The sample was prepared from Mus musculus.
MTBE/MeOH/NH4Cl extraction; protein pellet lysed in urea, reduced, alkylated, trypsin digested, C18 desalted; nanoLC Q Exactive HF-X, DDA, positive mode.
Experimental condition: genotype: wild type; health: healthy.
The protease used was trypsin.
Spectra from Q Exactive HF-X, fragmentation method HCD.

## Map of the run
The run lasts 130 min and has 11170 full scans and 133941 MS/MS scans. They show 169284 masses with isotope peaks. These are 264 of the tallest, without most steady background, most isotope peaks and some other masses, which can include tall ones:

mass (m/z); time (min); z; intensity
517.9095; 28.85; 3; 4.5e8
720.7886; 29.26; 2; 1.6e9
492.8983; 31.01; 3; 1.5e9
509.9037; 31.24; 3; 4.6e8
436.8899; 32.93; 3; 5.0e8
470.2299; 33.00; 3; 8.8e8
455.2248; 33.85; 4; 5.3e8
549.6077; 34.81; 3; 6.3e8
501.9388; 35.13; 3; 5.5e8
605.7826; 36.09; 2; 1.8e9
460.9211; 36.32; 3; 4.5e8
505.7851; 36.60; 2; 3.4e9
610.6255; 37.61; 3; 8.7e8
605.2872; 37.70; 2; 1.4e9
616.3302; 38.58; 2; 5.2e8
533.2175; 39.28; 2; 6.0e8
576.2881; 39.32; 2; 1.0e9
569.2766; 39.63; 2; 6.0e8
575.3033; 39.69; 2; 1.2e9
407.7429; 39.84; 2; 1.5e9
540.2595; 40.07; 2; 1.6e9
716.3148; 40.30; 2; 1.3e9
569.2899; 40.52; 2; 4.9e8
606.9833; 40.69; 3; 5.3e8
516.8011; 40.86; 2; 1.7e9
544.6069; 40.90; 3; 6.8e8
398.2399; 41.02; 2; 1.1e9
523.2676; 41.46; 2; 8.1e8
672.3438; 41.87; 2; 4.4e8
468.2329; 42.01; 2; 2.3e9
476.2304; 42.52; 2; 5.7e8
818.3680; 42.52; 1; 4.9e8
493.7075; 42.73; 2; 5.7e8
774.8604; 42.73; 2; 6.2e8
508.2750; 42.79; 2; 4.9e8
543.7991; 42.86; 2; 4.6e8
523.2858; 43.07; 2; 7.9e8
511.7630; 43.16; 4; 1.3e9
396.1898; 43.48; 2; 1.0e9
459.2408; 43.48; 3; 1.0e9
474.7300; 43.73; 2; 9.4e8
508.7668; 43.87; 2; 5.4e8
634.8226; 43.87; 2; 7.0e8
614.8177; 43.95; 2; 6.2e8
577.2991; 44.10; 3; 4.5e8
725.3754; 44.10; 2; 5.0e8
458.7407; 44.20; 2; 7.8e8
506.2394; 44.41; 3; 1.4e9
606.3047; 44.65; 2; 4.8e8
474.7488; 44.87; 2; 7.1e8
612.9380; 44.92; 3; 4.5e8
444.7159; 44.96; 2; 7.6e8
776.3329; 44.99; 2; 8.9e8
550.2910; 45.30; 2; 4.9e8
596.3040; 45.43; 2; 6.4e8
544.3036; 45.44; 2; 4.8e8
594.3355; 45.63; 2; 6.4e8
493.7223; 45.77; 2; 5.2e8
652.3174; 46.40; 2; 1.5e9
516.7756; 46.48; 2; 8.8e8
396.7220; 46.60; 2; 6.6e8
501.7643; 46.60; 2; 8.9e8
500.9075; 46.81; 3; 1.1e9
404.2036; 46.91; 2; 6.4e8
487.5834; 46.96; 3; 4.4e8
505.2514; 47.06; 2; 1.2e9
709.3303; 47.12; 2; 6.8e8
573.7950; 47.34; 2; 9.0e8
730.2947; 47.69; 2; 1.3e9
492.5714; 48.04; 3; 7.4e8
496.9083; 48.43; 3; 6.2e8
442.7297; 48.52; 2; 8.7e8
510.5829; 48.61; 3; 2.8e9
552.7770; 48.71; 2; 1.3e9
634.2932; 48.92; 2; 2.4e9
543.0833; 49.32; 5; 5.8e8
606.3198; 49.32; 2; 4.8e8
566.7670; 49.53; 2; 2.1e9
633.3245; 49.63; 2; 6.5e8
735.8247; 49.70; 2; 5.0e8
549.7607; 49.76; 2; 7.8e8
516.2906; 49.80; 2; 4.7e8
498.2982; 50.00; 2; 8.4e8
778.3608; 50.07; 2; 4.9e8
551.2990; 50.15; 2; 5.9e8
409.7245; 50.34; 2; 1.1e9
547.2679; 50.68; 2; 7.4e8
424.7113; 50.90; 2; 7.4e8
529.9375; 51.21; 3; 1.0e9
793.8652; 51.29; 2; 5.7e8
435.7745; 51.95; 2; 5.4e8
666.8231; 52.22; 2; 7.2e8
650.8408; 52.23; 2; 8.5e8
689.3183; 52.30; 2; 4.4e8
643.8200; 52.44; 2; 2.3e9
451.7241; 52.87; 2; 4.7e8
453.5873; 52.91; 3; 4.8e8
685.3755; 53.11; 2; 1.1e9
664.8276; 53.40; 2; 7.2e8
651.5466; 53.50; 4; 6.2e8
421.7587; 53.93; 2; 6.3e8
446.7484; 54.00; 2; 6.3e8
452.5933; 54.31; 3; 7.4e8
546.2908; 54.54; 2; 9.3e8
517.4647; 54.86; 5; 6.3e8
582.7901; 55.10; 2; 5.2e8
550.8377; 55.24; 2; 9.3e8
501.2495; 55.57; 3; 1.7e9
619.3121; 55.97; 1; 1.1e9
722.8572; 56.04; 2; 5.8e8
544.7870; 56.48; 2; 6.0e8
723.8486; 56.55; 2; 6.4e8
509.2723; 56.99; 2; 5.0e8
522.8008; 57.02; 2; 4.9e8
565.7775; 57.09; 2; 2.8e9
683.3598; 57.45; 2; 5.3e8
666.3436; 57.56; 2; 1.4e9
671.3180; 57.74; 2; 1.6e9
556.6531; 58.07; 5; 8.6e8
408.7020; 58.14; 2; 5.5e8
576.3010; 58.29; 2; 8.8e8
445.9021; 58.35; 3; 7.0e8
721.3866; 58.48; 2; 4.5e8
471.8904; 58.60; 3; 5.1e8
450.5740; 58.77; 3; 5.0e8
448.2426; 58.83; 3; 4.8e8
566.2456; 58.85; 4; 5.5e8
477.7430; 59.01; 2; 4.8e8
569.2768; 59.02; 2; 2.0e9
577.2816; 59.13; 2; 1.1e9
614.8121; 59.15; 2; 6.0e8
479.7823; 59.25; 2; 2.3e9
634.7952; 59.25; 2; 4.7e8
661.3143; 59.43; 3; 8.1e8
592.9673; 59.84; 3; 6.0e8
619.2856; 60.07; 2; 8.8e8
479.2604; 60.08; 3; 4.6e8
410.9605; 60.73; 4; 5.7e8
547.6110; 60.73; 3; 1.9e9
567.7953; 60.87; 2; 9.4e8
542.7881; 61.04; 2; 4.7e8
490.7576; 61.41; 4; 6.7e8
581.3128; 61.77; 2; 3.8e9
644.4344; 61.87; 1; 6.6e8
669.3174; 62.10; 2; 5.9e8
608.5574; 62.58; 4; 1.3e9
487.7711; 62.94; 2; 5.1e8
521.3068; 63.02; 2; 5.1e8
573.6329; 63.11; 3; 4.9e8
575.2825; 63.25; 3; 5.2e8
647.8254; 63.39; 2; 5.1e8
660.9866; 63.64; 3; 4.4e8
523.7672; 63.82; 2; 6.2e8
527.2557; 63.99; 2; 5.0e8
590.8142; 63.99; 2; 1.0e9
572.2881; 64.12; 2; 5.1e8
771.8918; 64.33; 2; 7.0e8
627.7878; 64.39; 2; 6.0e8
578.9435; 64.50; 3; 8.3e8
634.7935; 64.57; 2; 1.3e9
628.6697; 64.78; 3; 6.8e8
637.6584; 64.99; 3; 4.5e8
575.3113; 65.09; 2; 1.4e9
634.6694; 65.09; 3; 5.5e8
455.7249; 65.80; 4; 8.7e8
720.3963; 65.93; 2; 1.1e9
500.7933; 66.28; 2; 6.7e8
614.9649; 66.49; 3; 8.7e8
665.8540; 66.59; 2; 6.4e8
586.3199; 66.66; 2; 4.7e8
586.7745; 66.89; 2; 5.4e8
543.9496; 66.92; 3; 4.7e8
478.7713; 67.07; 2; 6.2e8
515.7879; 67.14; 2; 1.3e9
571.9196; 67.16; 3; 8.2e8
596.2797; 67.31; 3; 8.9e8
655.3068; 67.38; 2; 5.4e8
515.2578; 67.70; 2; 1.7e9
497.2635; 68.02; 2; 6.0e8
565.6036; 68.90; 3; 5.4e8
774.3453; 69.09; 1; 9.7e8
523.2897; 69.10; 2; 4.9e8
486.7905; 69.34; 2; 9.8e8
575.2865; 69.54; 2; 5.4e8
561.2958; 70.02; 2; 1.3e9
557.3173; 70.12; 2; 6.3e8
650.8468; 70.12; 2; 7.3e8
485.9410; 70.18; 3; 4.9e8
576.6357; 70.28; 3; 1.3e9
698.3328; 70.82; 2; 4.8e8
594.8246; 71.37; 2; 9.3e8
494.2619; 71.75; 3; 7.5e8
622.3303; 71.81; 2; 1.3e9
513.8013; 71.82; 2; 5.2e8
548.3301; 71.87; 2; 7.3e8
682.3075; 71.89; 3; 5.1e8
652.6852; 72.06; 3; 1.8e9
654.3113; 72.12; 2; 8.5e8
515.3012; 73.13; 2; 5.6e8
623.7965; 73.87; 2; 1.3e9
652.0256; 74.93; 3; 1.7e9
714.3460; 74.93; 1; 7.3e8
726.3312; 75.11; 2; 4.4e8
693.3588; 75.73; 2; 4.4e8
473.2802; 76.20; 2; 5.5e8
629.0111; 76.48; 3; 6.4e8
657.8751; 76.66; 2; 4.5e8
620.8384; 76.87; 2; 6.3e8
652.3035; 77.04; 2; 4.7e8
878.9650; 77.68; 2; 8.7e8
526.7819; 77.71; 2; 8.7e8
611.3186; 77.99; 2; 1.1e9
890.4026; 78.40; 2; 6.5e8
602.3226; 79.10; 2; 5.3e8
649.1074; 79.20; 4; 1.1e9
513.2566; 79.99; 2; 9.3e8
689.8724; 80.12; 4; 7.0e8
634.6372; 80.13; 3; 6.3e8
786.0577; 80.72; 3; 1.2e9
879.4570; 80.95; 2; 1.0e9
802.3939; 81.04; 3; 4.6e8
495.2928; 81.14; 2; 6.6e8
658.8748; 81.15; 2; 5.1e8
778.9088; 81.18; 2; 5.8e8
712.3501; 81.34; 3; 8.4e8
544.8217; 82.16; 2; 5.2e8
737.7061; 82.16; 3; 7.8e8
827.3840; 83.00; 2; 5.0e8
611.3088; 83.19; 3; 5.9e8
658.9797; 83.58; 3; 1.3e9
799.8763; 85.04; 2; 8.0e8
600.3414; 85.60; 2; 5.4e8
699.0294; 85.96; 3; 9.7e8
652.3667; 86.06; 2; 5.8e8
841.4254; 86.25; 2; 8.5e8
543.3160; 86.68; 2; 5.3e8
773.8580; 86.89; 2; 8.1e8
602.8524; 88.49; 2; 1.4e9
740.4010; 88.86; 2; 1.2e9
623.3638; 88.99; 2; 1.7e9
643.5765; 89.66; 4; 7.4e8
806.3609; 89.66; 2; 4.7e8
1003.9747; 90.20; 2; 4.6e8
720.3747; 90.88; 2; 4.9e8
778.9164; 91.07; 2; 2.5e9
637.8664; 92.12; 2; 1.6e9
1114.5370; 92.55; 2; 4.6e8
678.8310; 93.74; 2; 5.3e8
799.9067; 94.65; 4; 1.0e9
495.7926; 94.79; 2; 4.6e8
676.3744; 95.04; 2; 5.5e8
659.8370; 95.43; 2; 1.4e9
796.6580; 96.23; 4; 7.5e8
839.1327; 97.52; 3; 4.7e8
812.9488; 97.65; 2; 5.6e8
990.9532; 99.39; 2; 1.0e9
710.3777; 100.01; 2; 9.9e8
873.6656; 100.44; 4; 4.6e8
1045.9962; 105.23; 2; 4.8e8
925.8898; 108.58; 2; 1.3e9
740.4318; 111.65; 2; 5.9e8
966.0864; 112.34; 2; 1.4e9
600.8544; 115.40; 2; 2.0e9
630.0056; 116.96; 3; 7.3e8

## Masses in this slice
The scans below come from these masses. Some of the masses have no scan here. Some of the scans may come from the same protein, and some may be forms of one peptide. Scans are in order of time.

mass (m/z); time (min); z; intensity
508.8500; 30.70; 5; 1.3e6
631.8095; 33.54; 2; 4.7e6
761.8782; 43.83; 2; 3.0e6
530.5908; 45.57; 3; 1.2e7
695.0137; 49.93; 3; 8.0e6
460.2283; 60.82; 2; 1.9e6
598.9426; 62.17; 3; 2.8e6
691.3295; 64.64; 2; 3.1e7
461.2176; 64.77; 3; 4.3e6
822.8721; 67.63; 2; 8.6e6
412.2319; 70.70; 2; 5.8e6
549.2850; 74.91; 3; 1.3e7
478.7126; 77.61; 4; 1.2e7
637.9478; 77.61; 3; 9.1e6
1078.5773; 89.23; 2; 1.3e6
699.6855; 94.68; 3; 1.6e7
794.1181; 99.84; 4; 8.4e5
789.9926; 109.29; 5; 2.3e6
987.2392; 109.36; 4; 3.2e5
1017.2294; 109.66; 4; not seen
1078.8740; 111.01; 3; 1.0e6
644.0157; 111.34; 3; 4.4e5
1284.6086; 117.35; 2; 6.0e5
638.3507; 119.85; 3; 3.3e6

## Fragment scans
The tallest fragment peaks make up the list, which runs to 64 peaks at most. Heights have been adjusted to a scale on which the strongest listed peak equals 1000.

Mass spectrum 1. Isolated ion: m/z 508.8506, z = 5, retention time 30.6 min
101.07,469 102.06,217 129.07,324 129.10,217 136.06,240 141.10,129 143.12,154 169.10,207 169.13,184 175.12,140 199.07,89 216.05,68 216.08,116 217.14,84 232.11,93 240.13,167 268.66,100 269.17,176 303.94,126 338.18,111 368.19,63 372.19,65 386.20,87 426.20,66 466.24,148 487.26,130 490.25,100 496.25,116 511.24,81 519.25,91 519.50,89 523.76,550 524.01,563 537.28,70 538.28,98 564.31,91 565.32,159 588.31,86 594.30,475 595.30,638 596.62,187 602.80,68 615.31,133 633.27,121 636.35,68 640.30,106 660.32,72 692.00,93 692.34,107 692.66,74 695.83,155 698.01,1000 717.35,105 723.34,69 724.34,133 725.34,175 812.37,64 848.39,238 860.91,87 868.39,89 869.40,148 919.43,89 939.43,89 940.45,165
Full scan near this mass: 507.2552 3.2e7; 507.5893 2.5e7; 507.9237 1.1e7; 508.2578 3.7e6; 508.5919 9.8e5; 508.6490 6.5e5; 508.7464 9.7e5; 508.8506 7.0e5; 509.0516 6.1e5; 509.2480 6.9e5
Labelled peaks: y1 at 175.12, y2 at 338.18, y3 at 466.24, y4 at 537.28, y5 at 594.30, y6 at 723.34, y10++ at 519.25, b8++ at 511.24, b19+++ at 692.34, a1 at 102.06, Q immonium at 101.07
Putative IDs: {"Q(deam)YMQMLPKEKQPVAGSEGAQYR": "25%", "QYMQ(deam)MLPKEKQPVAGSEGAQYR": "25%", "QYMQMLPKEKQ(deam)PVAGSEGAQYR": "15%"}

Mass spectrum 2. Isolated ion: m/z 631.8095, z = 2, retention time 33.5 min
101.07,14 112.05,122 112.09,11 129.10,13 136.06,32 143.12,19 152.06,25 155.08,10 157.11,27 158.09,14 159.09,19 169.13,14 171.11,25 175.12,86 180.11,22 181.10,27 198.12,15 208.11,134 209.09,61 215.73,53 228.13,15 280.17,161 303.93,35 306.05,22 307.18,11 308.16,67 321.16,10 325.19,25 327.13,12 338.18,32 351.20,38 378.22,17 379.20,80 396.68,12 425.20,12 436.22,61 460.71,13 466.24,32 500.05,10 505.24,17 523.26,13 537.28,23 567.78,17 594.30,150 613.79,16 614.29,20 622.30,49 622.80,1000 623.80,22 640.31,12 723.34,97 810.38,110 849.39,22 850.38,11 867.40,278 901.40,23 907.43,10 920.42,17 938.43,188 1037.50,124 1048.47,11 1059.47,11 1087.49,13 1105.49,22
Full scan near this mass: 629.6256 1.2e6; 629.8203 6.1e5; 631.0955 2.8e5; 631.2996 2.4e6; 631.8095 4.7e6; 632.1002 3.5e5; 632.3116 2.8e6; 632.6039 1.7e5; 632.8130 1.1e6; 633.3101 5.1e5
Labelled peaks: y1 at 175.12, y2 at 338.18, y3 at 466.24, y4 at 537.28, y5 at 594.30, y6 at 723.34, y7 at 810.38, y8 at 867.40, y9 at 938.43, y10 at 1037.50, y11++ at 567.78, b3 at 325.19, y1-H2O at 157.11, y1-NH3 at 158.09, y2-NH3 at 321.16, y7-H2O++ at 396.68, y8-H2O at 849.39, y8-H2O++ at 425.20, y9-H2O at 920.42, y9-H2O++ at 460.71, b2-H2O at 208.11, b2-NH3 at 209.09, b3-H2O at 307.18, b3-NH3 at 308.16, b4-H2O at 378.22, b4-NH3 at 379.20, b5-NH3 at 436.22, b6-NH3 at 523.26, b10-H2O at 907.43, a1 at 101.07, a2 at 198.12, p-H2O++ at 622.80, internal VA-CO at 143.12, internal VA at 171.11, internal VAG at 228.13, R-NH3 immonium at 112.09
Putative IDs: {"QPVAGSEGAQYR": "99%"}
Likely interfering peptide: RGPAEESSSWR, charge 2, m/z 631.30; its peaks: y5 at 622.30, b6 at 640.31, b9 at 901.40, y9 at 1048.47, b10 at 1087.49, y10 at 1105.49

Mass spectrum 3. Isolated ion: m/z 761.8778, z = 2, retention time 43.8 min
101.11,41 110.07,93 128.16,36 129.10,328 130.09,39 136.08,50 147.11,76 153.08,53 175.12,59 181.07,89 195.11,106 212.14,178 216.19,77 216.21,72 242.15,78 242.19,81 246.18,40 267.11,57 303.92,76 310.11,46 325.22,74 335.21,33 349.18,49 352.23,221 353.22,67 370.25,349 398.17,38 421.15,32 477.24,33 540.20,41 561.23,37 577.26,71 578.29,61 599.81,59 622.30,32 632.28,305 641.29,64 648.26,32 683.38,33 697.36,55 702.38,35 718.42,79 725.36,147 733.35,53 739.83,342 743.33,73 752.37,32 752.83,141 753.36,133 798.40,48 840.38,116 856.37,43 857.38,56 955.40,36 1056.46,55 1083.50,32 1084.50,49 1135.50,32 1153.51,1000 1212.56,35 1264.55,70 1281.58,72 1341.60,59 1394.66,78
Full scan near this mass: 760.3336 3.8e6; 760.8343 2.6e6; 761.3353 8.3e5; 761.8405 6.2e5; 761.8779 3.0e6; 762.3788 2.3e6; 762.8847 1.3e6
Labelled peaks: y1 at 175.12, y3 at 349.18, y4 at 477.24, y5 at 578.29, y6 at 725.36, y7 at 840.38, y8 at 955.40, y9 at 1056.46, y10 at 1153.51, y10++ at 577.26, y11 at 1281.58, y11++ at 641.29, y12 at 1394.66, b2 at 242.19, b3 at 370.25, b6 at 683.38, b7 at 798.40, y10-H2O at 1135.50, y11-NH3 at 1264.55, y11-H2O++ at 632.28, b3-H2O at 352.23, b3-NH3 at 353.22, b11-H2O++ at 622.30, a1 at 101.11, p-NH3++ at 753.36, internal LQ at 242.15
Putative IDs: {"KLQPTDDFTQSSR": "99%"}

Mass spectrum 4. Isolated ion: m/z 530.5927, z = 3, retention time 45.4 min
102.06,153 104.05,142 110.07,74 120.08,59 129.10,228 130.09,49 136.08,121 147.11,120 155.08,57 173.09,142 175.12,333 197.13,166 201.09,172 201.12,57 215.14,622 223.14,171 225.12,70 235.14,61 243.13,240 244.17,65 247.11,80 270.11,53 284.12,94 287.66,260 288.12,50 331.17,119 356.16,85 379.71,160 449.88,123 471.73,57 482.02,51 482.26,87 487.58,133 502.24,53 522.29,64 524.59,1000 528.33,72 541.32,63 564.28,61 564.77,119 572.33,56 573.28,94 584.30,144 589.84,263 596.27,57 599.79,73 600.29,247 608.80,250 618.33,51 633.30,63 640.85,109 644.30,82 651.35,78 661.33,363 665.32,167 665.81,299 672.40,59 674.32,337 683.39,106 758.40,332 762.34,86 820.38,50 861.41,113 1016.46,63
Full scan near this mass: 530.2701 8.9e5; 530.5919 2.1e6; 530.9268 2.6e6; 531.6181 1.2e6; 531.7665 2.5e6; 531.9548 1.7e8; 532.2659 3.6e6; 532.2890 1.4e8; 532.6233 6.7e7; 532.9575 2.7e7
Labelled peaks: y1 at 175.12, y3++ at 223.14, y4++ at 287.66, y8++ at 573.28, y9++ at 608.80, y10++ at 674.32, y10+++ at 449.88, y11+++ at 487.58, b2 at 243.13, b8 at 1016.46, y7-NH3++ at 471.73, y8-H2O++ at 564.28, y8-NH3++ at 564.77, y9-H2O++ at 599.79, y9-NH3++ at 600.29, y10-H2O++ at 665.32, y10-NH3++ at 665.81, b2-H2O at 225.12, b3-H2O at 356.16, a1 at 102.06, a2 at 215.14, p-H2O+++ at 524.59, M immonium at 104.05
Putative IDs: {"ELMAWNRDENRR": "99%"}

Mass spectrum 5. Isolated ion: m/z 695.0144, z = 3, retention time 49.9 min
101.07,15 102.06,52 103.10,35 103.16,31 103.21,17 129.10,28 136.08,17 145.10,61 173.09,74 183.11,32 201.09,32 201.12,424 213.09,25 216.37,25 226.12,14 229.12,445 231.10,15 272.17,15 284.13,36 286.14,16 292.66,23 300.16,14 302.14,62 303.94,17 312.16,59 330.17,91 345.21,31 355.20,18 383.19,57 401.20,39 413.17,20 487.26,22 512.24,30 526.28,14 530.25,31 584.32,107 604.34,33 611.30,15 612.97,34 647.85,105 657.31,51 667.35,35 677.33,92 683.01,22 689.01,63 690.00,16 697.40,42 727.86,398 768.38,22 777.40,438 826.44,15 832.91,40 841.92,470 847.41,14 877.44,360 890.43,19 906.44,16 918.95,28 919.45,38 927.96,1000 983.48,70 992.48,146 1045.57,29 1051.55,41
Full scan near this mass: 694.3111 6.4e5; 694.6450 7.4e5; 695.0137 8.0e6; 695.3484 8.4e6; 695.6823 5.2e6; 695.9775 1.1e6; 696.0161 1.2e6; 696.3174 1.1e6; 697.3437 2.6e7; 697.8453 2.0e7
Labelled peaks: y2 at 272.17, y4 at 487.26, y5 at 584.32, y5++ at 292.66, y6 at 697.40, y7 at 826.44, y9 at 1051.55, y9++ at 526.28, y10++ at 604.34, y11++ at 647.85, y12++ at 727.86, y13++ at 777.40, y14++ at 841.92, y15++ at 877.44, y16++ at 927.96, y17++ at 992.48, b2 at 229.12, b3 at 330.17, b4 at 401.20, b5 at 530.25, b16++ at 906.44, y14-H2O++ at 832.91, y16-H2O++ at 918.95, y16-NH3++ at 919.45, y17-H2O++ at 983.48, b3-H2O at 312.16, b4-H2O at 383.19, b5-H2O at 512.24, b6-H2O at 611.30, a2 at 201.12, p-H2O+++ at 689.01, internal TA-CO at 145.10, internal TA at 173.09, internal AE at 201.09, internal ET-H2O at 213.09, internal PQ at 226.12, internal ET at 231.10, internal ETA-H2O at 284.13, internal AEV at 300.16, internal ETA at 302.14, Q immonium at 101.07, E immonium at 102.06
Putative IDs: {"VETAEVC(cam)SRPQELPQSPR": "99%"}

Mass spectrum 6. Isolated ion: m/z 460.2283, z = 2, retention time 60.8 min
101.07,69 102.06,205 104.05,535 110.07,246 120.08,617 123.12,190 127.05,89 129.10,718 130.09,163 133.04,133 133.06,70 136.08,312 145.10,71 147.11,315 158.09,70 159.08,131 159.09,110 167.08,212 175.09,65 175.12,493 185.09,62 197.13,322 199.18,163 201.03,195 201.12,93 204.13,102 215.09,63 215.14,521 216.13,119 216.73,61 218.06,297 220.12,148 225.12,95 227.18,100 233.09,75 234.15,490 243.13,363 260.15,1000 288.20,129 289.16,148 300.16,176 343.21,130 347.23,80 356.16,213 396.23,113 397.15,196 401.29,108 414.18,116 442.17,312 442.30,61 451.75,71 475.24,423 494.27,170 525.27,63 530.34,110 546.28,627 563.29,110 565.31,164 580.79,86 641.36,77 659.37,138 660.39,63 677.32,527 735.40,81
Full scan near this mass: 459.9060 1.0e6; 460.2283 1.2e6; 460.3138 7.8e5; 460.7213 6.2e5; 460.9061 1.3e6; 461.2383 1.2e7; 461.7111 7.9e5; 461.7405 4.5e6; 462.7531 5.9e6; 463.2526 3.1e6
Labelled peaks: y1 at 175.12, y2 at 289.16, y3 at 475.24, y4 at 546.28, y5 at 677.32, b2 at 243.13, y1-NH3 at 158.09, b2-H2O at 225.12, b3-H2O at 356.16, a1 at 102.06, a2 at 215.14, M immonium at 104.05, W immonium at 159.09
Putative IDs: {"ELMAWNR": "99%"}

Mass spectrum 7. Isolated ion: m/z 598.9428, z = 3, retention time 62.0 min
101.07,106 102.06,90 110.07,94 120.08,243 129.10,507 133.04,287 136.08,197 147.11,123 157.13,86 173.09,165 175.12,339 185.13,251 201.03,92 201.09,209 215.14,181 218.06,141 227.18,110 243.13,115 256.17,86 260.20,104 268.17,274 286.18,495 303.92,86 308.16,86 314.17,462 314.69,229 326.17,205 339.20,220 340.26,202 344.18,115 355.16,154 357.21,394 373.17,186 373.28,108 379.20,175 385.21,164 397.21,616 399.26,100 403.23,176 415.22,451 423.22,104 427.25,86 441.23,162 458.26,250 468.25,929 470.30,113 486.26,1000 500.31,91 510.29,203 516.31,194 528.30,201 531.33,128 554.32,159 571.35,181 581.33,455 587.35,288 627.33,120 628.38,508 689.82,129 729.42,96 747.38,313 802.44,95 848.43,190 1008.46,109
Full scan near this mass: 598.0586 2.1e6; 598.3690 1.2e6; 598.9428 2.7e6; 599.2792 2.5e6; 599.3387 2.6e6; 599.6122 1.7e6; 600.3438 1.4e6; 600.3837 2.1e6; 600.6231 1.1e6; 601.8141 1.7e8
Labelled peaks: y1 at 175.12, y3 at 403.23, y4 at 516.31, y5 at 587.35, y6 at 747.38, y7 at 848.43, y8 at 1008.46, y11++ at 689.82, b2 at 218.06, b6 at 627.33, b6++ at 314.17, C(cam) immonium at 133.04
Putative IDs: {"GC(cam)AKPLC(cam)C(cam)TC(cam)ALLDR": "99%"}

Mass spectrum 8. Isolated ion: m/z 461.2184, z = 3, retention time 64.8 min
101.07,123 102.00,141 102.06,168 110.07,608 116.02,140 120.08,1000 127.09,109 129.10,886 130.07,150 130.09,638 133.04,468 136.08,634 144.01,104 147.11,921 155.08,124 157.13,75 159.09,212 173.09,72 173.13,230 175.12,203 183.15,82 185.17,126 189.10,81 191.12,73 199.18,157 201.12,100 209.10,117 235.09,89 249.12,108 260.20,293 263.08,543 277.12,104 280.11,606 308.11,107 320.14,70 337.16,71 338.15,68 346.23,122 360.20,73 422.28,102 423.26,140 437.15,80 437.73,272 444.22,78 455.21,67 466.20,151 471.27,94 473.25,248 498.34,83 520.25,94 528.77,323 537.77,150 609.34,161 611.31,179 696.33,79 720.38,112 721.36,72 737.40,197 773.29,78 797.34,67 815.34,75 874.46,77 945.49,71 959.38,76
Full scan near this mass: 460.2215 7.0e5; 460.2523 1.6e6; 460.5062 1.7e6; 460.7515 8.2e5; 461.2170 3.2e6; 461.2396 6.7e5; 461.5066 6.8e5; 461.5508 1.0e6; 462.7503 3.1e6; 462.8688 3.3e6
Labelled peaks: y1 at 147.11, y2 at 260.20, y3 at 423.26, y4 at 609.34, y5 at 737.40, y6 at 874.46, y6++ at 437.73, y7 at 945.49, y7++ at 473.25, y8++ at 537.77, y9++ at 611.31, b2 at 308.11, b3 at 437.15, b7 at 959.38, y1-H2O at 129.10, y1-NH3 at 130.09, y8-H2O++ at 528.77, a1 at 133.04, a2 at 280.11, p-H2O+++ at 455.21, internal AH at 209.10, internal FE-CO at 249.12, internal FE at 277.12, internal EAH-H2O at 320.14, internal AHQ at 337.16, internal EAH at 338.15, internal EAHQ at 466.20, Q immonium at 101.07, E immonium at 102.06, H immonium at 110.07, F immonium at 120.08, Y immonium at 136.08, W immonium at 159.09
Putative IDs: {"C(cam)FEAHQWYLK": "99%"}

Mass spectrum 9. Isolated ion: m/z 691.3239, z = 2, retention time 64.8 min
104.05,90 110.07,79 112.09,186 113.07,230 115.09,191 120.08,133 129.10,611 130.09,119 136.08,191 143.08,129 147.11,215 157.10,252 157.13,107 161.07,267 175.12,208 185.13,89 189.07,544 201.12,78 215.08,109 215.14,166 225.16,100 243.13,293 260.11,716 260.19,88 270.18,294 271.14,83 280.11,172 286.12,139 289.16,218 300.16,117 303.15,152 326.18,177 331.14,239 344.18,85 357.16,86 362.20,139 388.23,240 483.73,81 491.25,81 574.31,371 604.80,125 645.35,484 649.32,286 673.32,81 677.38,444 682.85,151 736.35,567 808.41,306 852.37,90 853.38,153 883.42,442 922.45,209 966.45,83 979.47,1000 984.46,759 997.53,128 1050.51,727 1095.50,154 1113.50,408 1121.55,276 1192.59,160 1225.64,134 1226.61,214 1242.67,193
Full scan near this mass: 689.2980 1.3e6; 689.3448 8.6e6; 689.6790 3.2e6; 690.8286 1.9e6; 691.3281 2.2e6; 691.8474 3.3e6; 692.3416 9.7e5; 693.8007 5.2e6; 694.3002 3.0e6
Labelled peaks: y1 at 175.12, y2 at 289.16, y3 at 388.23, y4 at 574.31, y5 at 645.35, y6 at 808.41, y7 at 922.45, y8 at 979.47, y9 at 1050.51, y10 at 1121.55, y11 at 1192.59, b2 at 189.07, b3 at 260.11, b4 at 331.14, a2 at 161.07, a4 at 303.15, internal AA-CO at 115.09, internal AA at 143.08, internal AAAG at 271.14, M immonium at 104.05, R-NH3 immonium at 112.09, Y immonium at 136.08
Putative IDs: {"GMAAAGNYAWVNR via the M+1 peak": "90%"}

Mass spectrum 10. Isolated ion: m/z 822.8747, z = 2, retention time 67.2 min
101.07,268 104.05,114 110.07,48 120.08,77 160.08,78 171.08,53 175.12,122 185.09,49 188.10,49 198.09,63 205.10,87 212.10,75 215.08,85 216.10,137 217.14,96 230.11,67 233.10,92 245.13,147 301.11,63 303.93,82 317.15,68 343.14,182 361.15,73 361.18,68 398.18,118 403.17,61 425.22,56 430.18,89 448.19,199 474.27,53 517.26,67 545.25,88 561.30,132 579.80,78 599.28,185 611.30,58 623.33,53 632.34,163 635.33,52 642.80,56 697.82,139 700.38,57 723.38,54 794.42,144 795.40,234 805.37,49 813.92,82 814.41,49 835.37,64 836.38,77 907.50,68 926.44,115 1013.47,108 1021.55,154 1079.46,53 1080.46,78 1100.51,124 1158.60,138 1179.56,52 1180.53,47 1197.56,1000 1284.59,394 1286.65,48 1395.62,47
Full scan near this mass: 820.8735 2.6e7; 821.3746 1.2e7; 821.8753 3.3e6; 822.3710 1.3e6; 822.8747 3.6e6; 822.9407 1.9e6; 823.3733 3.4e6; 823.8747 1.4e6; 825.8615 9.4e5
Labelled peaks: y1 at 175.12, y3 at 361.18, y4 at 474.27, y5 at 561.30, y6 at 632.34, y7 at 795.40, y8 at 926.44, y9 at 1013.47, y10 at 1100.51, y11 at 1197.56, y11++ at 599.28, y12 at 1284.59, y12++ at 642.80, b2 at 233.10, b4 at 448.19, y11-H2O at 1179.56, y11-NH3 at 1180.53, y13-NH3 at 1395.62, y13-H2O++ at 697.82, b2-H2O at 215.08, b3-H2O at 343.14, b4-H2O at 430.18, a2 at 205.10, internal SP at 185.09, internal QS-CO at 188.10, internal QS-H2O at 198.09, internal TQ-H2O at 212.10, internal QS at 216.10, internal TQ at 230.11, internal TQS at 317.15, internal PSSM at 403.17, Q immonium at 101.07, M immonium at 104.05
Putative IDs: {"MTQSPSSMYASLGER": "99%"}

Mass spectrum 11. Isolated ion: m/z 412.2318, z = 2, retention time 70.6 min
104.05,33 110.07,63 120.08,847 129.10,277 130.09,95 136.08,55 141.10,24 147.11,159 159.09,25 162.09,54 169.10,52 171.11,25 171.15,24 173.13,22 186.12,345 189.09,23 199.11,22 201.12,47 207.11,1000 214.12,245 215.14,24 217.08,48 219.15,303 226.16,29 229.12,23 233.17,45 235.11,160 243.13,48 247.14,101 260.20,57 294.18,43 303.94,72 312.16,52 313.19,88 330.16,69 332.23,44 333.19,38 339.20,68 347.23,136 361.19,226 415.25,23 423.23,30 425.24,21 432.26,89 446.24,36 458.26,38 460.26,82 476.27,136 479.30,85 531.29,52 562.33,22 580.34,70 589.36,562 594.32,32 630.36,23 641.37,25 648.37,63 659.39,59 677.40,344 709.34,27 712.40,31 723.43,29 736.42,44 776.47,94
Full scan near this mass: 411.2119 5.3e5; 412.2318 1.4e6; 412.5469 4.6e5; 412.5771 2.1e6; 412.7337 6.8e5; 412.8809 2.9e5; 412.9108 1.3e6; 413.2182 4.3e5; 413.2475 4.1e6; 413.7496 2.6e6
Labelled peaks: y1 at 147.11, y2 at 260.20, y3 at 347.23, y4 at 476.27, y5 at 589.36, y6 at 736.42, b2 at 235.11, y1-H2O at 129.10, y1-NH3 at 130.09, y4-H2O at 458.26, a2 at 207.11, internal SL-CO at 173.13, internal ES-CO at 189.09, internal SL at 201.12, internal LE-CO at 215.14, internal ES at 217.08, internal LE at 243.13, internal LES-H2O at 312.16, internal LES at 330.16, F immonium at 120.08
Putative IDs: {"SFLESLK": "99%"}
Likely interfering peptide: FVNVVPTFGKK, charge 3, m/z 412.58; its peaks: b2 at 247.14, y3 at 332.23, b3 at 361.19, b4 at 460.26, y4 at 479.30, y5 at 580.34, y6 at 677.40, y7 at 776.47

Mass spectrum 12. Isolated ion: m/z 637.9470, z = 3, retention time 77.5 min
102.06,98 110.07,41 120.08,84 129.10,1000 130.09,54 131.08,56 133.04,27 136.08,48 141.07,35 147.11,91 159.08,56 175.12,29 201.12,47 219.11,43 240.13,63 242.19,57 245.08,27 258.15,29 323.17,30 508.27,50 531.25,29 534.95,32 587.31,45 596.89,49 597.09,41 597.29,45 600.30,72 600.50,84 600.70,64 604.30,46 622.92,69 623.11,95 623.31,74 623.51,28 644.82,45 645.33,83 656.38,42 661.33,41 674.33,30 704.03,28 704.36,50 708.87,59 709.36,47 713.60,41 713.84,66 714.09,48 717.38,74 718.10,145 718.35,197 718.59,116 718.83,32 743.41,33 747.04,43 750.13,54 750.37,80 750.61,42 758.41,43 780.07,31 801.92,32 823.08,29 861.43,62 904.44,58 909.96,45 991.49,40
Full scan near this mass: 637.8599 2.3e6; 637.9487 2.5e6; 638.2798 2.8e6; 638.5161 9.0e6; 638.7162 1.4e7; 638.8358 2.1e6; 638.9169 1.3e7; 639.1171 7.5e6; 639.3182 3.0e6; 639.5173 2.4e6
Labelled peaks: y1 at 175.12, y3 at 508.27, y4 at 645.33, y4++ at 323.17, y5 at 758.41, a1 at 133.04, E immonium at 102.06, H immonium at 110.07, F immonium at 120.08
Putative IDs: {"C(cam)KENC(cam)EGFELHFWR": "90%"}

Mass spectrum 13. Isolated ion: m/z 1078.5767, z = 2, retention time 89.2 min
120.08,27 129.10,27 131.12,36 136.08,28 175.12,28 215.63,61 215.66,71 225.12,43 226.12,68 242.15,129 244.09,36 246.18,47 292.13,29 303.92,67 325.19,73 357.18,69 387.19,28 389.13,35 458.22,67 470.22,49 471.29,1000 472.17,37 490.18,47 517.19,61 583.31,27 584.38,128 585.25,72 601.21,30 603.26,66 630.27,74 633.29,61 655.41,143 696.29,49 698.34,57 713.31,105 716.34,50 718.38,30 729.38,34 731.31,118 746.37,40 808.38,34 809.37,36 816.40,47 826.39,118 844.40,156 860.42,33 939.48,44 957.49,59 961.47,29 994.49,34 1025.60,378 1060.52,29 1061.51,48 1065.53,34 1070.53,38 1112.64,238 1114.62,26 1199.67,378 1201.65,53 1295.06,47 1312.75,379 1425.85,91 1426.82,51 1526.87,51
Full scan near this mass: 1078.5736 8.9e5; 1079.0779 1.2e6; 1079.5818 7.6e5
Labelled peaks: y2 at 246.18, y4 at 471.29, y5 at 584.38, y6 at 655.41, y10 at 1025.60, y11 at 1112.64, y12 at 1199.67, y13 at 1312.75, y14 at 1425.85, y15 at 1526.87, b2 at 242.15, b3 at 357.18, b4 at 458.22, b6 at 630.27, b7 at 731.31, b8 at 844.40, b9 at 957.49, y1-H2O at 129.10, b2-NH3 at 225.12, b7-H2O at 713.31, b8-H2O at 826.39, b9-H2O at 939.48, internal PQ at 226.12, internal QD at 244.09, internal PQV at 325.19, internal GDTI at 387.19, internal DTGD at 389.13
Putative IDs: {"IQDTGDTILSSPSSVALPQVK": "99%"}

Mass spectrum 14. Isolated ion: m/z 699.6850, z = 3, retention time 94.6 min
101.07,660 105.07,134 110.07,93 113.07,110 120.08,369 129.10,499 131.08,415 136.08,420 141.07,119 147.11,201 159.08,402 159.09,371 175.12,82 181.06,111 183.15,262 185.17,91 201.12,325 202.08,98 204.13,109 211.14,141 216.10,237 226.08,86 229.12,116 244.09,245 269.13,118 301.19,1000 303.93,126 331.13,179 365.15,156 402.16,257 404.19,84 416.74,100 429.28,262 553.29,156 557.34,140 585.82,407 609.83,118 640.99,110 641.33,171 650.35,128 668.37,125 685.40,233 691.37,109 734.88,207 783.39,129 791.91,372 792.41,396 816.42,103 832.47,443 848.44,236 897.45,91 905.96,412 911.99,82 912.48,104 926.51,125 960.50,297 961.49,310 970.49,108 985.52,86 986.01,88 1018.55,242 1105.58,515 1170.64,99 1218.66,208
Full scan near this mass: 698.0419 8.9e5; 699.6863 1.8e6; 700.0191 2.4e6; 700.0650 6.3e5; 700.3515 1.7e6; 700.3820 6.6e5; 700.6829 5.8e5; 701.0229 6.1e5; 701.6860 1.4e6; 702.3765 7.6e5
Labelled peaks: y1 at 147.11, y2 at 204.13, y3 at 301.19, y4 at 429.28, y5 at 557.34, y6 at 685.40, y7 at 832.47, y7++ at 416.74, y8 at 1018.55, y9 at 1105.58, y9++ at 553.29, y10 at 1218.66, y10++ at 609.83, y11++ at 691.37, y12++ at 734.88, y13++ at 791.91, y14++ at 848.44, y15++ at 905.96, b2 at 159.08, b4 at 402.16, y1-H2O at 129.10, y6-NH3 at 668.37, y13-NH3++ at 783.39, y15-NH3++ at 897.45, b2-H2O at 141.07, b3-H2O at 269.13, a2 at 131.08, internal LS at 201.12, internal NS at 202.08, internal SQ at 216.10, internal DI at 229.12, internal QD at 244.09, internal SQD at 331.13, internal NSY at 365.15, internal FQQ at 404.19, Q immonium at 101.07, F immonium at 120.08, Y immonium at 136.08, W immonium at 159.09, y13++ isotope at 792.41
Putative IDs: {"ASQDINSYLSWFQQKPGK": "99%"}

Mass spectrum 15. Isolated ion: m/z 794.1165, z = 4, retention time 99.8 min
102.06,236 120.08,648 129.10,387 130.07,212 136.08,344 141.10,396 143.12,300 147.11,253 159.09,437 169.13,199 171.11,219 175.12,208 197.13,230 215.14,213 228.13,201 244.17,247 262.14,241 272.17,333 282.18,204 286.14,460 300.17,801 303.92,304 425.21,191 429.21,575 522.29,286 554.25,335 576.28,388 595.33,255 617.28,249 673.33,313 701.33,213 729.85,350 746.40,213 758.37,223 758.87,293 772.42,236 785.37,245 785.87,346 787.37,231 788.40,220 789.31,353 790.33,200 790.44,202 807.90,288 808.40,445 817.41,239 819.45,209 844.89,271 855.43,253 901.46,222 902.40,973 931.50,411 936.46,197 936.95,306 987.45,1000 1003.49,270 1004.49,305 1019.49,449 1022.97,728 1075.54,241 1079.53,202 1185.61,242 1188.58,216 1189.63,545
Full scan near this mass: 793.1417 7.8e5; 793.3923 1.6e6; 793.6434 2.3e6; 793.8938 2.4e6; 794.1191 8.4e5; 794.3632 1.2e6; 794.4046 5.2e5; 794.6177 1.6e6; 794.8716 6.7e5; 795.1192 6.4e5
Labelled peaks: y1 at 147.11, y2 at 262.14, y4 at 522.29, y9 at 1185.61, y12++ at 729.85, y13++ at 787.37, y14++ at 844.89, y15++ at 902.40, y17++ at 987.45, y18++ at 1022.97, b2 at 300.17, b3 at 429.21, b4 at 576.28, b5 at 673.33, b6 at 772.42, y1-H2O at 129.10, a2 at 272.17, internal GL-CO at 143.12, internal PV-CO at 169.13, internal GL at 171.11, internal PV at 197.13, internal GLD at 286.14, internal PVNN at 425.21, E immonium at 102.06, F immonium at 120.08, W immonium at 159.09
Putative IDs: {"LWEFPVNNEAGLDDDGSEFHEHIFLDK": "99%"}

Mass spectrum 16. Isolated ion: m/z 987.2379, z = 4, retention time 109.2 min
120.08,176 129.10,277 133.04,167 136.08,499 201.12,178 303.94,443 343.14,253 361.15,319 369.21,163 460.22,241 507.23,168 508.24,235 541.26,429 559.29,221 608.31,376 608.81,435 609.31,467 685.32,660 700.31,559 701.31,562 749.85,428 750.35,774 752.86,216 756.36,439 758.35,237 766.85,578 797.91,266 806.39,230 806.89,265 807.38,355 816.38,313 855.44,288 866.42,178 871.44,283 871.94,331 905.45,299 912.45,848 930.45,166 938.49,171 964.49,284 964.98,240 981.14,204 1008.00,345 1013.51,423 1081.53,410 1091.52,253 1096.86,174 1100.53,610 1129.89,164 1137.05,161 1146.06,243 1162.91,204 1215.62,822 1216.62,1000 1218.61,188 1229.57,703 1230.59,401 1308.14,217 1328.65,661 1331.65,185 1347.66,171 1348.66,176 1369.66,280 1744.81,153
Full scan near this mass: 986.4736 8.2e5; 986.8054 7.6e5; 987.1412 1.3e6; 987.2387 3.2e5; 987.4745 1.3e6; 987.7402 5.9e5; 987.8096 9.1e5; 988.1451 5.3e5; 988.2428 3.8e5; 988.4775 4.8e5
Labelled peaks: y14++ at 797.91, y15++ at 871.44, y16++ at 964.49, y17++ at 1008.00, y18++ at 1081.53, y22++ at 1308.14, y28+++ at 1096.86, y29+++ at 1129.89, y30+++ at 1162.91, b2 at 201.12, b3 at 361.15, b4 at 460.22, b5 at 559.29, b11 at 1216.62, b11++ at 608.81, b12 at 1331.65, y19-NH3++ at 1137.05, b3-H2O at 343.14, F immonium at 120.08, C(cam) immonium at 133.04, y15++ isotope at 871.94
Putative IDs: {"VTC(cam)VVVDISKDDPEVQFSWFVDDVEVHTAQTKPR": "90%"}

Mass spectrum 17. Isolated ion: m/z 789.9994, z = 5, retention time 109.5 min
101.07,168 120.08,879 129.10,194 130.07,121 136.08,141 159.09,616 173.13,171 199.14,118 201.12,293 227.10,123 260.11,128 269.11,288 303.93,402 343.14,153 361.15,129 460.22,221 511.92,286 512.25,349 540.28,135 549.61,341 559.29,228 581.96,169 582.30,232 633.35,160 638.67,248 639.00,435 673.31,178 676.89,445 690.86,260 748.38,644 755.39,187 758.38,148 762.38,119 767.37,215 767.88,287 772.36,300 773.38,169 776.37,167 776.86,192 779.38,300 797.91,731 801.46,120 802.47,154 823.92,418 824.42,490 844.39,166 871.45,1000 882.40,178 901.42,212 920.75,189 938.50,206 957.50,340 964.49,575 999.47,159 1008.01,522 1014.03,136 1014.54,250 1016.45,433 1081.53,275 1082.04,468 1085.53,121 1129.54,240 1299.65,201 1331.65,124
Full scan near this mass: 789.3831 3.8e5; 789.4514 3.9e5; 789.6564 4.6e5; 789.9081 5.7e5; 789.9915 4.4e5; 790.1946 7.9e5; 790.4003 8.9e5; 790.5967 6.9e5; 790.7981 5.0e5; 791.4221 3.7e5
Same neutral mass as scan 16, at another charge and at about the same time. Recurring here: that scan's b4, b5, b12, y14++, y15++, y16++, y17++ and y18++.
Labelled peaks: y7 at 801.46, y8 at 938.50, y11++ at 633.35, y12++ at 690.86, y13++ at 748.38, y14++ at 797.91, y15++ at 871.45, y16++ at 964.49, y17++ at 1008.01, y18++ at 1081.53, b2 at 201.12, b3 at 361.15, b4 at 460.22, b5 at 559.29, b7 at 773.38, b12 at 1331.65, b14++ at 779.38, y17-NH3++ at 999.47, y22-NH3++ at 1299.65, b3-H2O at 343.14, a2 at 173.13, internal VV at 199.14, internal PE at 227.10, internal C(cam)V at 260.11, Q immonium at 101.07, F immonium at 120.08, W immonium at 159.09, y18++ isotope at 1082.04
Putative IDs: {"VTC(cam)VVVDISKDDPEVQFSWFVDDVEVHTAQTKPR": "90%"}

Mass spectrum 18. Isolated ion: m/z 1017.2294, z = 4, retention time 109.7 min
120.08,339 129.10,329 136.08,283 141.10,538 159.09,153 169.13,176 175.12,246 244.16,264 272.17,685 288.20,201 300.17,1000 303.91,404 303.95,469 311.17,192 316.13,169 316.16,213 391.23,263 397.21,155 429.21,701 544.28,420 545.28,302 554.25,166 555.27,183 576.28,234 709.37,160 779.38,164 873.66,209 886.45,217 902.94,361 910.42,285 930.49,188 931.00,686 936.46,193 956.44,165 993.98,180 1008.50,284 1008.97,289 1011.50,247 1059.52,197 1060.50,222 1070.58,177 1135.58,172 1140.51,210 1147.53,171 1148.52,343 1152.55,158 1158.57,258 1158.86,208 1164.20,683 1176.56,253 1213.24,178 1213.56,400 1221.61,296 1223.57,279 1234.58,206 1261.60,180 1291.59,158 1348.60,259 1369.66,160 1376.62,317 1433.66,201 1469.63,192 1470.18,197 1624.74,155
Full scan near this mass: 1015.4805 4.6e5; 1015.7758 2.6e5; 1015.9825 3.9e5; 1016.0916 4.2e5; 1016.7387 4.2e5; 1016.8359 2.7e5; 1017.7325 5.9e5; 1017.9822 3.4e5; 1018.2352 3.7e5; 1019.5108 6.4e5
Against scan 15, the neutral mass is about 892.45 Da heavier. Recurring here: scan 15's b2, b3 and b4. Moved by the same mass, divided by the ion's charge: scan 15's y15++ to 1348.60 (y22++ here), y17++ to 1433.66 (y24++ here).
Labelled peaks: y2 at 244.16, y3 at 391.23, y22++ at 1348.60, y24++ at 1433.66, y30+++ at 1164.20, y31+++ at 1213.24, b2 at 300.17, b3 at 429.21, b4 at 576.28, b7 at 886.45, y1-H2O at 129.10, a2 at 272.17, internal PVN at 311.17, internal PVNNE at 554.25, F immonium at 120.08, Y immonium at 136.08, W immonium at 159.09
Putative IDs: {"LWEFPVNNEAGLDDDGSEFHEHIFLDKYLEDFPK": "60%"}

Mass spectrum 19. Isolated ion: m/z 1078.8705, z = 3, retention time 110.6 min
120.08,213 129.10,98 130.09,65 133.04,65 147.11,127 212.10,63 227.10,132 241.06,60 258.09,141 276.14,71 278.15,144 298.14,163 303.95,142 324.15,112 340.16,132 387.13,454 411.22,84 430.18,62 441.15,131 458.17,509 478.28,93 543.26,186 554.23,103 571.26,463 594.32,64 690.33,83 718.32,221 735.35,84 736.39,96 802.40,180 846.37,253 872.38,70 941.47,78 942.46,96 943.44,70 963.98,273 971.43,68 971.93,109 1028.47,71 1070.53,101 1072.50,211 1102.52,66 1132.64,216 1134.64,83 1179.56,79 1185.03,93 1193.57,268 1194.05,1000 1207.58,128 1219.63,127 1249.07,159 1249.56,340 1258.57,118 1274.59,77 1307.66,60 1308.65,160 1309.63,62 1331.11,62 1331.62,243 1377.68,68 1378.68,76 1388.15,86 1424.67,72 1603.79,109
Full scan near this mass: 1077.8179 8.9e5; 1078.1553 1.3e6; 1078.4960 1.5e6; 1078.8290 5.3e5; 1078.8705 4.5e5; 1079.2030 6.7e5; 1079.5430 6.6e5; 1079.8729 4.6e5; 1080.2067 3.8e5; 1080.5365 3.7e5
Labelled peaks: y1 at 147.11, y6 at 736.39, y10 at 1219.63, y12 at 1377.68, y14 at 1603.79, y14++ at 802.40, y17++ at 963.98, b12 at 1308.65, y1-H2O at 129.10, y1-NH3 at 130.09, y25-H2O++ at 1378.68, F immonium at 120.08
Putative IDs: {"LSIFADKAFADEPPEPEASPSLWEIEFAK": "60%"}

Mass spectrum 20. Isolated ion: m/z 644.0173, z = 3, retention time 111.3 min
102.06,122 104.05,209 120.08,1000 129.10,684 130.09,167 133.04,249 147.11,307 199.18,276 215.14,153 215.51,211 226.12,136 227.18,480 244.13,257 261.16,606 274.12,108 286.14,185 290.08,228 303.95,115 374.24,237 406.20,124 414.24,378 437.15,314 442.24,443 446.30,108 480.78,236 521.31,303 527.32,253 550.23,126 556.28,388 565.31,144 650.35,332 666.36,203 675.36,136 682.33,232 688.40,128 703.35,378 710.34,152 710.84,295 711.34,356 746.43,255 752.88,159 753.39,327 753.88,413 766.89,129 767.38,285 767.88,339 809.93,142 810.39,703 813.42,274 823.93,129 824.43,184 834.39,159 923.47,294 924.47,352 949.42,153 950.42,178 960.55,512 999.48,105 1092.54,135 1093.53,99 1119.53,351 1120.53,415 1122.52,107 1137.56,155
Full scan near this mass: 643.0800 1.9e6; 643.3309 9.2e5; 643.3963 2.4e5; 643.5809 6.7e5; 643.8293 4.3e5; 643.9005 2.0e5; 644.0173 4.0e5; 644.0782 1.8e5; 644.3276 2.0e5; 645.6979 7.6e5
Labelled peaks: y5 at 565.31, y6 at 666.36, y7 at 813.42, y9 at 999.48, b6 at 746.43, M immonium at 104.05, F immonium at 120.08
Putative IDs: {"M(ox)KLPIFIADAFTATAFR via the M+1 peak": "40%", "MKLP(ox)IFIADAFTATAFR via the M+1 peak": "30%"}
The site of the modification is ambiguous.

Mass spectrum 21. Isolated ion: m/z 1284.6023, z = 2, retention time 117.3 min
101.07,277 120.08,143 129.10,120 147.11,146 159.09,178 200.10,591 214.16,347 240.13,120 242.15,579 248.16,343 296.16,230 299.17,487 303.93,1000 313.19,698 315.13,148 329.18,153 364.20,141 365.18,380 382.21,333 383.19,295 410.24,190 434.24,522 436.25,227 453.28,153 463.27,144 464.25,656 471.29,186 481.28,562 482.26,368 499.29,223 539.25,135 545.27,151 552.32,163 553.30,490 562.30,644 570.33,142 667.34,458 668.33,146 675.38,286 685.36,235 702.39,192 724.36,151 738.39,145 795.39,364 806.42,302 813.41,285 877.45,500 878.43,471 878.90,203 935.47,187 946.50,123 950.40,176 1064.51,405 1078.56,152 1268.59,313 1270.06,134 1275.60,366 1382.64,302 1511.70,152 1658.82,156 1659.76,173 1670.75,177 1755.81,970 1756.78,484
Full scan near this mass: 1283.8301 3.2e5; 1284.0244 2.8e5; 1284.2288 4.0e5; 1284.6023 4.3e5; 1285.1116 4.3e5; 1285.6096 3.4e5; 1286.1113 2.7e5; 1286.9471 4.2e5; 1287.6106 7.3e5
Labelled peaks: y1 at 147.11, y2 at 248.16, y3 at 434.24, y4 at 562.30, y5 at 675.38, y6 at 806.42, y7 at 935.47, y8 at 1064.51, y10 at 1268.59, y11 at 1382.64, y12 at 1511.70, y14 at 1755.81, b2 at 242.15, b3 at 313.19, b5 at 499.29, b6 at 570.33, b7 at 685.36, b8 at 813.41, y1-H2O at 129.10, y4-NH3 at 545.27, b3-NH3 at 296.16, b4-H2O at 382.21, b4-NH3 at 383.19, b5-H2O at 481.28, b5-NH3 at 482.26, b6-H2O at 552.32, b6-NH3 at 553.30, b7-H2O at 667.34, b7-NH3 at 668.33, b8-H2O at 795.39, a1 at 101.07, a2 at 214.16, a5 at 471.29, p-H2O++ at 1275.60, internal ADQ at 315.13, internal ASVA at 329.18, F immonium at 120.08, W immonium at 159.09
Putative IDs: {"QLASVADQPFENGFEEMIQWTK": "90%"}

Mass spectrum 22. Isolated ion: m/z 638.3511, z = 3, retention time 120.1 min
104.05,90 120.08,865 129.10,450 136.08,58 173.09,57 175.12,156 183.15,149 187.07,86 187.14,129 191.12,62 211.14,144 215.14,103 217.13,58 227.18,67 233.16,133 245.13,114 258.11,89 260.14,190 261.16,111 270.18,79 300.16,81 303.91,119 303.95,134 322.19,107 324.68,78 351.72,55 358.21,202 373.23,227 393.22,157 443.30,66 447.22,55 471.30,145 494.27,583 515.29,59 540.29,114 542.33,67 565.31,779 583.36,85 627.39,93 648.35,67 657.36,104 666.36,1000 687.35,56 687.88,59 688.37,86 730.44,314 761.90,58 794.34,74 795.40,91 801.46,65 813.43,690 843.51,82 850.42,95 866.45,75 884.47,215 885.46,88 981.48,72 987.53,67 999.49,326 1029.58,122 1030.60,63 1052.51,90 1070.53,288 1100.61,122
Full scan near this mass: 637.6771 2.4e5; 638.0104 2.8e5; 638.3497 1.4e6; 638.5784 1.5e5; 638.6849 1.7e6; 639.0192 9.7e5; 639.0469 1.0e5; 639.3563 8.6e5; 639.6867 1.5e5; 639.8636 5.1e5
Labelled peaks: y1 at 175.12, y2 at 322.19, y3 at 393.22, y4 at 494.27, y5 at 565.31, y6 at 666.36, y7 at 813.43, y8 at 884.47, y9 at 999.49, y10 at 1070.53, b2 at 260.14, b3 at 373.23, b5 at 583.36, b6 at 730.44, b7 at 843.51, b9 at 1029.58, b9++ at 515.29, b10 at 1100.61, y6-H2O at 648.35, y6-H2O++ at 324.68, y8-H2O at 866.45, y9-H2O at 981.48, y10-H2O at 1052.51, y14-H2O++ at 761.90, internal TA at 173.09, internal LP-CO at 183.15, internal AD at 187.07, internal LP at 211.14, internal IF-CO at 233.16, internal ADA at 258.11, internal IF at 261.16, internal IAD at 300.16, internal PIF at 358.21, internal LPIF at 471.30, internal PIFIA at 542.33, internal PIFIAD at 657.36, M immonium at 104.05, F immonium at 120.08
Putative IDs: {"MKLPIFIADAFTATAFR": "99%"}

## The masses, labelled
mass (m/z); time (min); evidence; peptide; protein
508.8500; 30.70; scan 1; Q(deam)YMQMLPKEKQPVAGSEGAQYR (only a guess); Tes, if the peptide is right
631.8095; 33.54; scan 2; QPVAGSEGAQYR; Tes
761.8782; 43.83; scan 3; KLQPTDDFTQSSR; Pbld2
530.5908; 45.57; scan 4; ELMAWNRDENRR; Mrps26
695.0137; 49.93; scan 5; VETAEVC(cam)SRPQELPQSPR; Mindy1
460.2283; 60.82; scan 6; ELMAWNR; Mrps26
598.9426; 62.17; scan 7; GC(cam)AKPLC(cam)C(cam)TC(cam)ALLDR; Pml
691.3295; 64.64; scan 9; GMAAAGNYAWVNR via the M+1 peak; Rtcb
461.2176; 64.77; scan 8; C(cam)FEAHQWYLK; Pml
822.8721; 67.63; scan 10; MTQSPSSMYASLGER; Anti-colorectal carcinoma light chain (Q7TS98)
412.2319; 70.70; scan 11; SFLESLK; Pbld2 (or a close relative)
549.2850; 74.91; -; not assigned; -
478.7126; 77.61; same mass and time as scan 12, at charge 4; C(cam)KENC(cam)EGFELHFWR; Tes
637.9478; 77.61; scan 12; C(cam)KENC(cam)EGFELHFWR; Tes
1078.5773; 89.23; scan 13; IQDTGDTILSSPSSVALPQVK; Nr3c1
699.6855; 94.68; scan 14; ASQDINSYLSWFQQKPGK; Anti-colorectal carcinoma light chain (Q7TS98)
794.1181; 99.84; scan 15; LWEFPVNNEAGLDDDGSEFHEHIFLDK; Mrps31
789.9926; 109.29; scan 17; VTC(cam)VVVDISKDDPEVQFSWFVDDVEVHTAQTKPR; Igh
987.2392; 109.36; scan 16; VTC(cam)VVVDISKDDPEVQFSWFVDDVEVHTAQTKPR; Igh
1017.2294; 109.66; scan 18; LWEFPVNNEAGLDDDGSEFHEHIFLDKYLEDFPK (uncertain); Mrps31, if the peptide is right
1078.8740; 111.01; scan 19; LSIFADKAFADEPPEPEASPSLWEIEFAK (uncertain); Mrps31, if the peptide is right
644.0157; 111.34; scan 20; M(ox)KLPIFIADAFTATAFR via the M+1 peak (only a guess); Pbld2 (or a close relative), if the peptide is right
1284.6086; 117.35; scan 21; QLASVADQPFENGFEEMIQWTK; Mrps31
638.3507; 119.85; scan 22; MKLPIFIADAFTATAFR; Pbld2 (or a close relative)

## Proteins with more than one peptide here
- Scans 2 and 12: 2 peptides of Testin (Tes, Q921W7). These scans cover residues 25-38 and 135-146 of its 419 residues. Scan 1 may belong here too.
- Scans 3, 11 and 22: 3 peptides of Phenazine biosynthesis-like domain-containing protein 2 (Pbld2, Q9CXN7). These scans cover residues 1-17, 52-64 and 172-178 of its 288 residues. 2 of the peptides could also come from a close relative. Scan 20 may belong here too.
- Scans 4 and 6: 2 peptides of Small ribosomal subunit protein mS26 (Mrps26, Q80ZS3). These scans cover residues 104-115 of its 200 residues.
- Scans 7 and 8: 2 peptides of Protein PML (Pml, Q60953). These scans cover residues 156-165 and 210-224 of its 885 residues.
- Scans 10 and 14: 2 peptides of Anti-colorectal carcinoma light chain (Q7TS98). These scans cover residues 26-40 and 47-64 of its 236 residues.
- Scans 15 and 21: 2 peptides of Small ribosomal subunit protein mS31 (Mrps31, Q61733). These scans cover residues 274-295 and 299-325 of its 384 residues. Scans 18 and 19 may belong here too.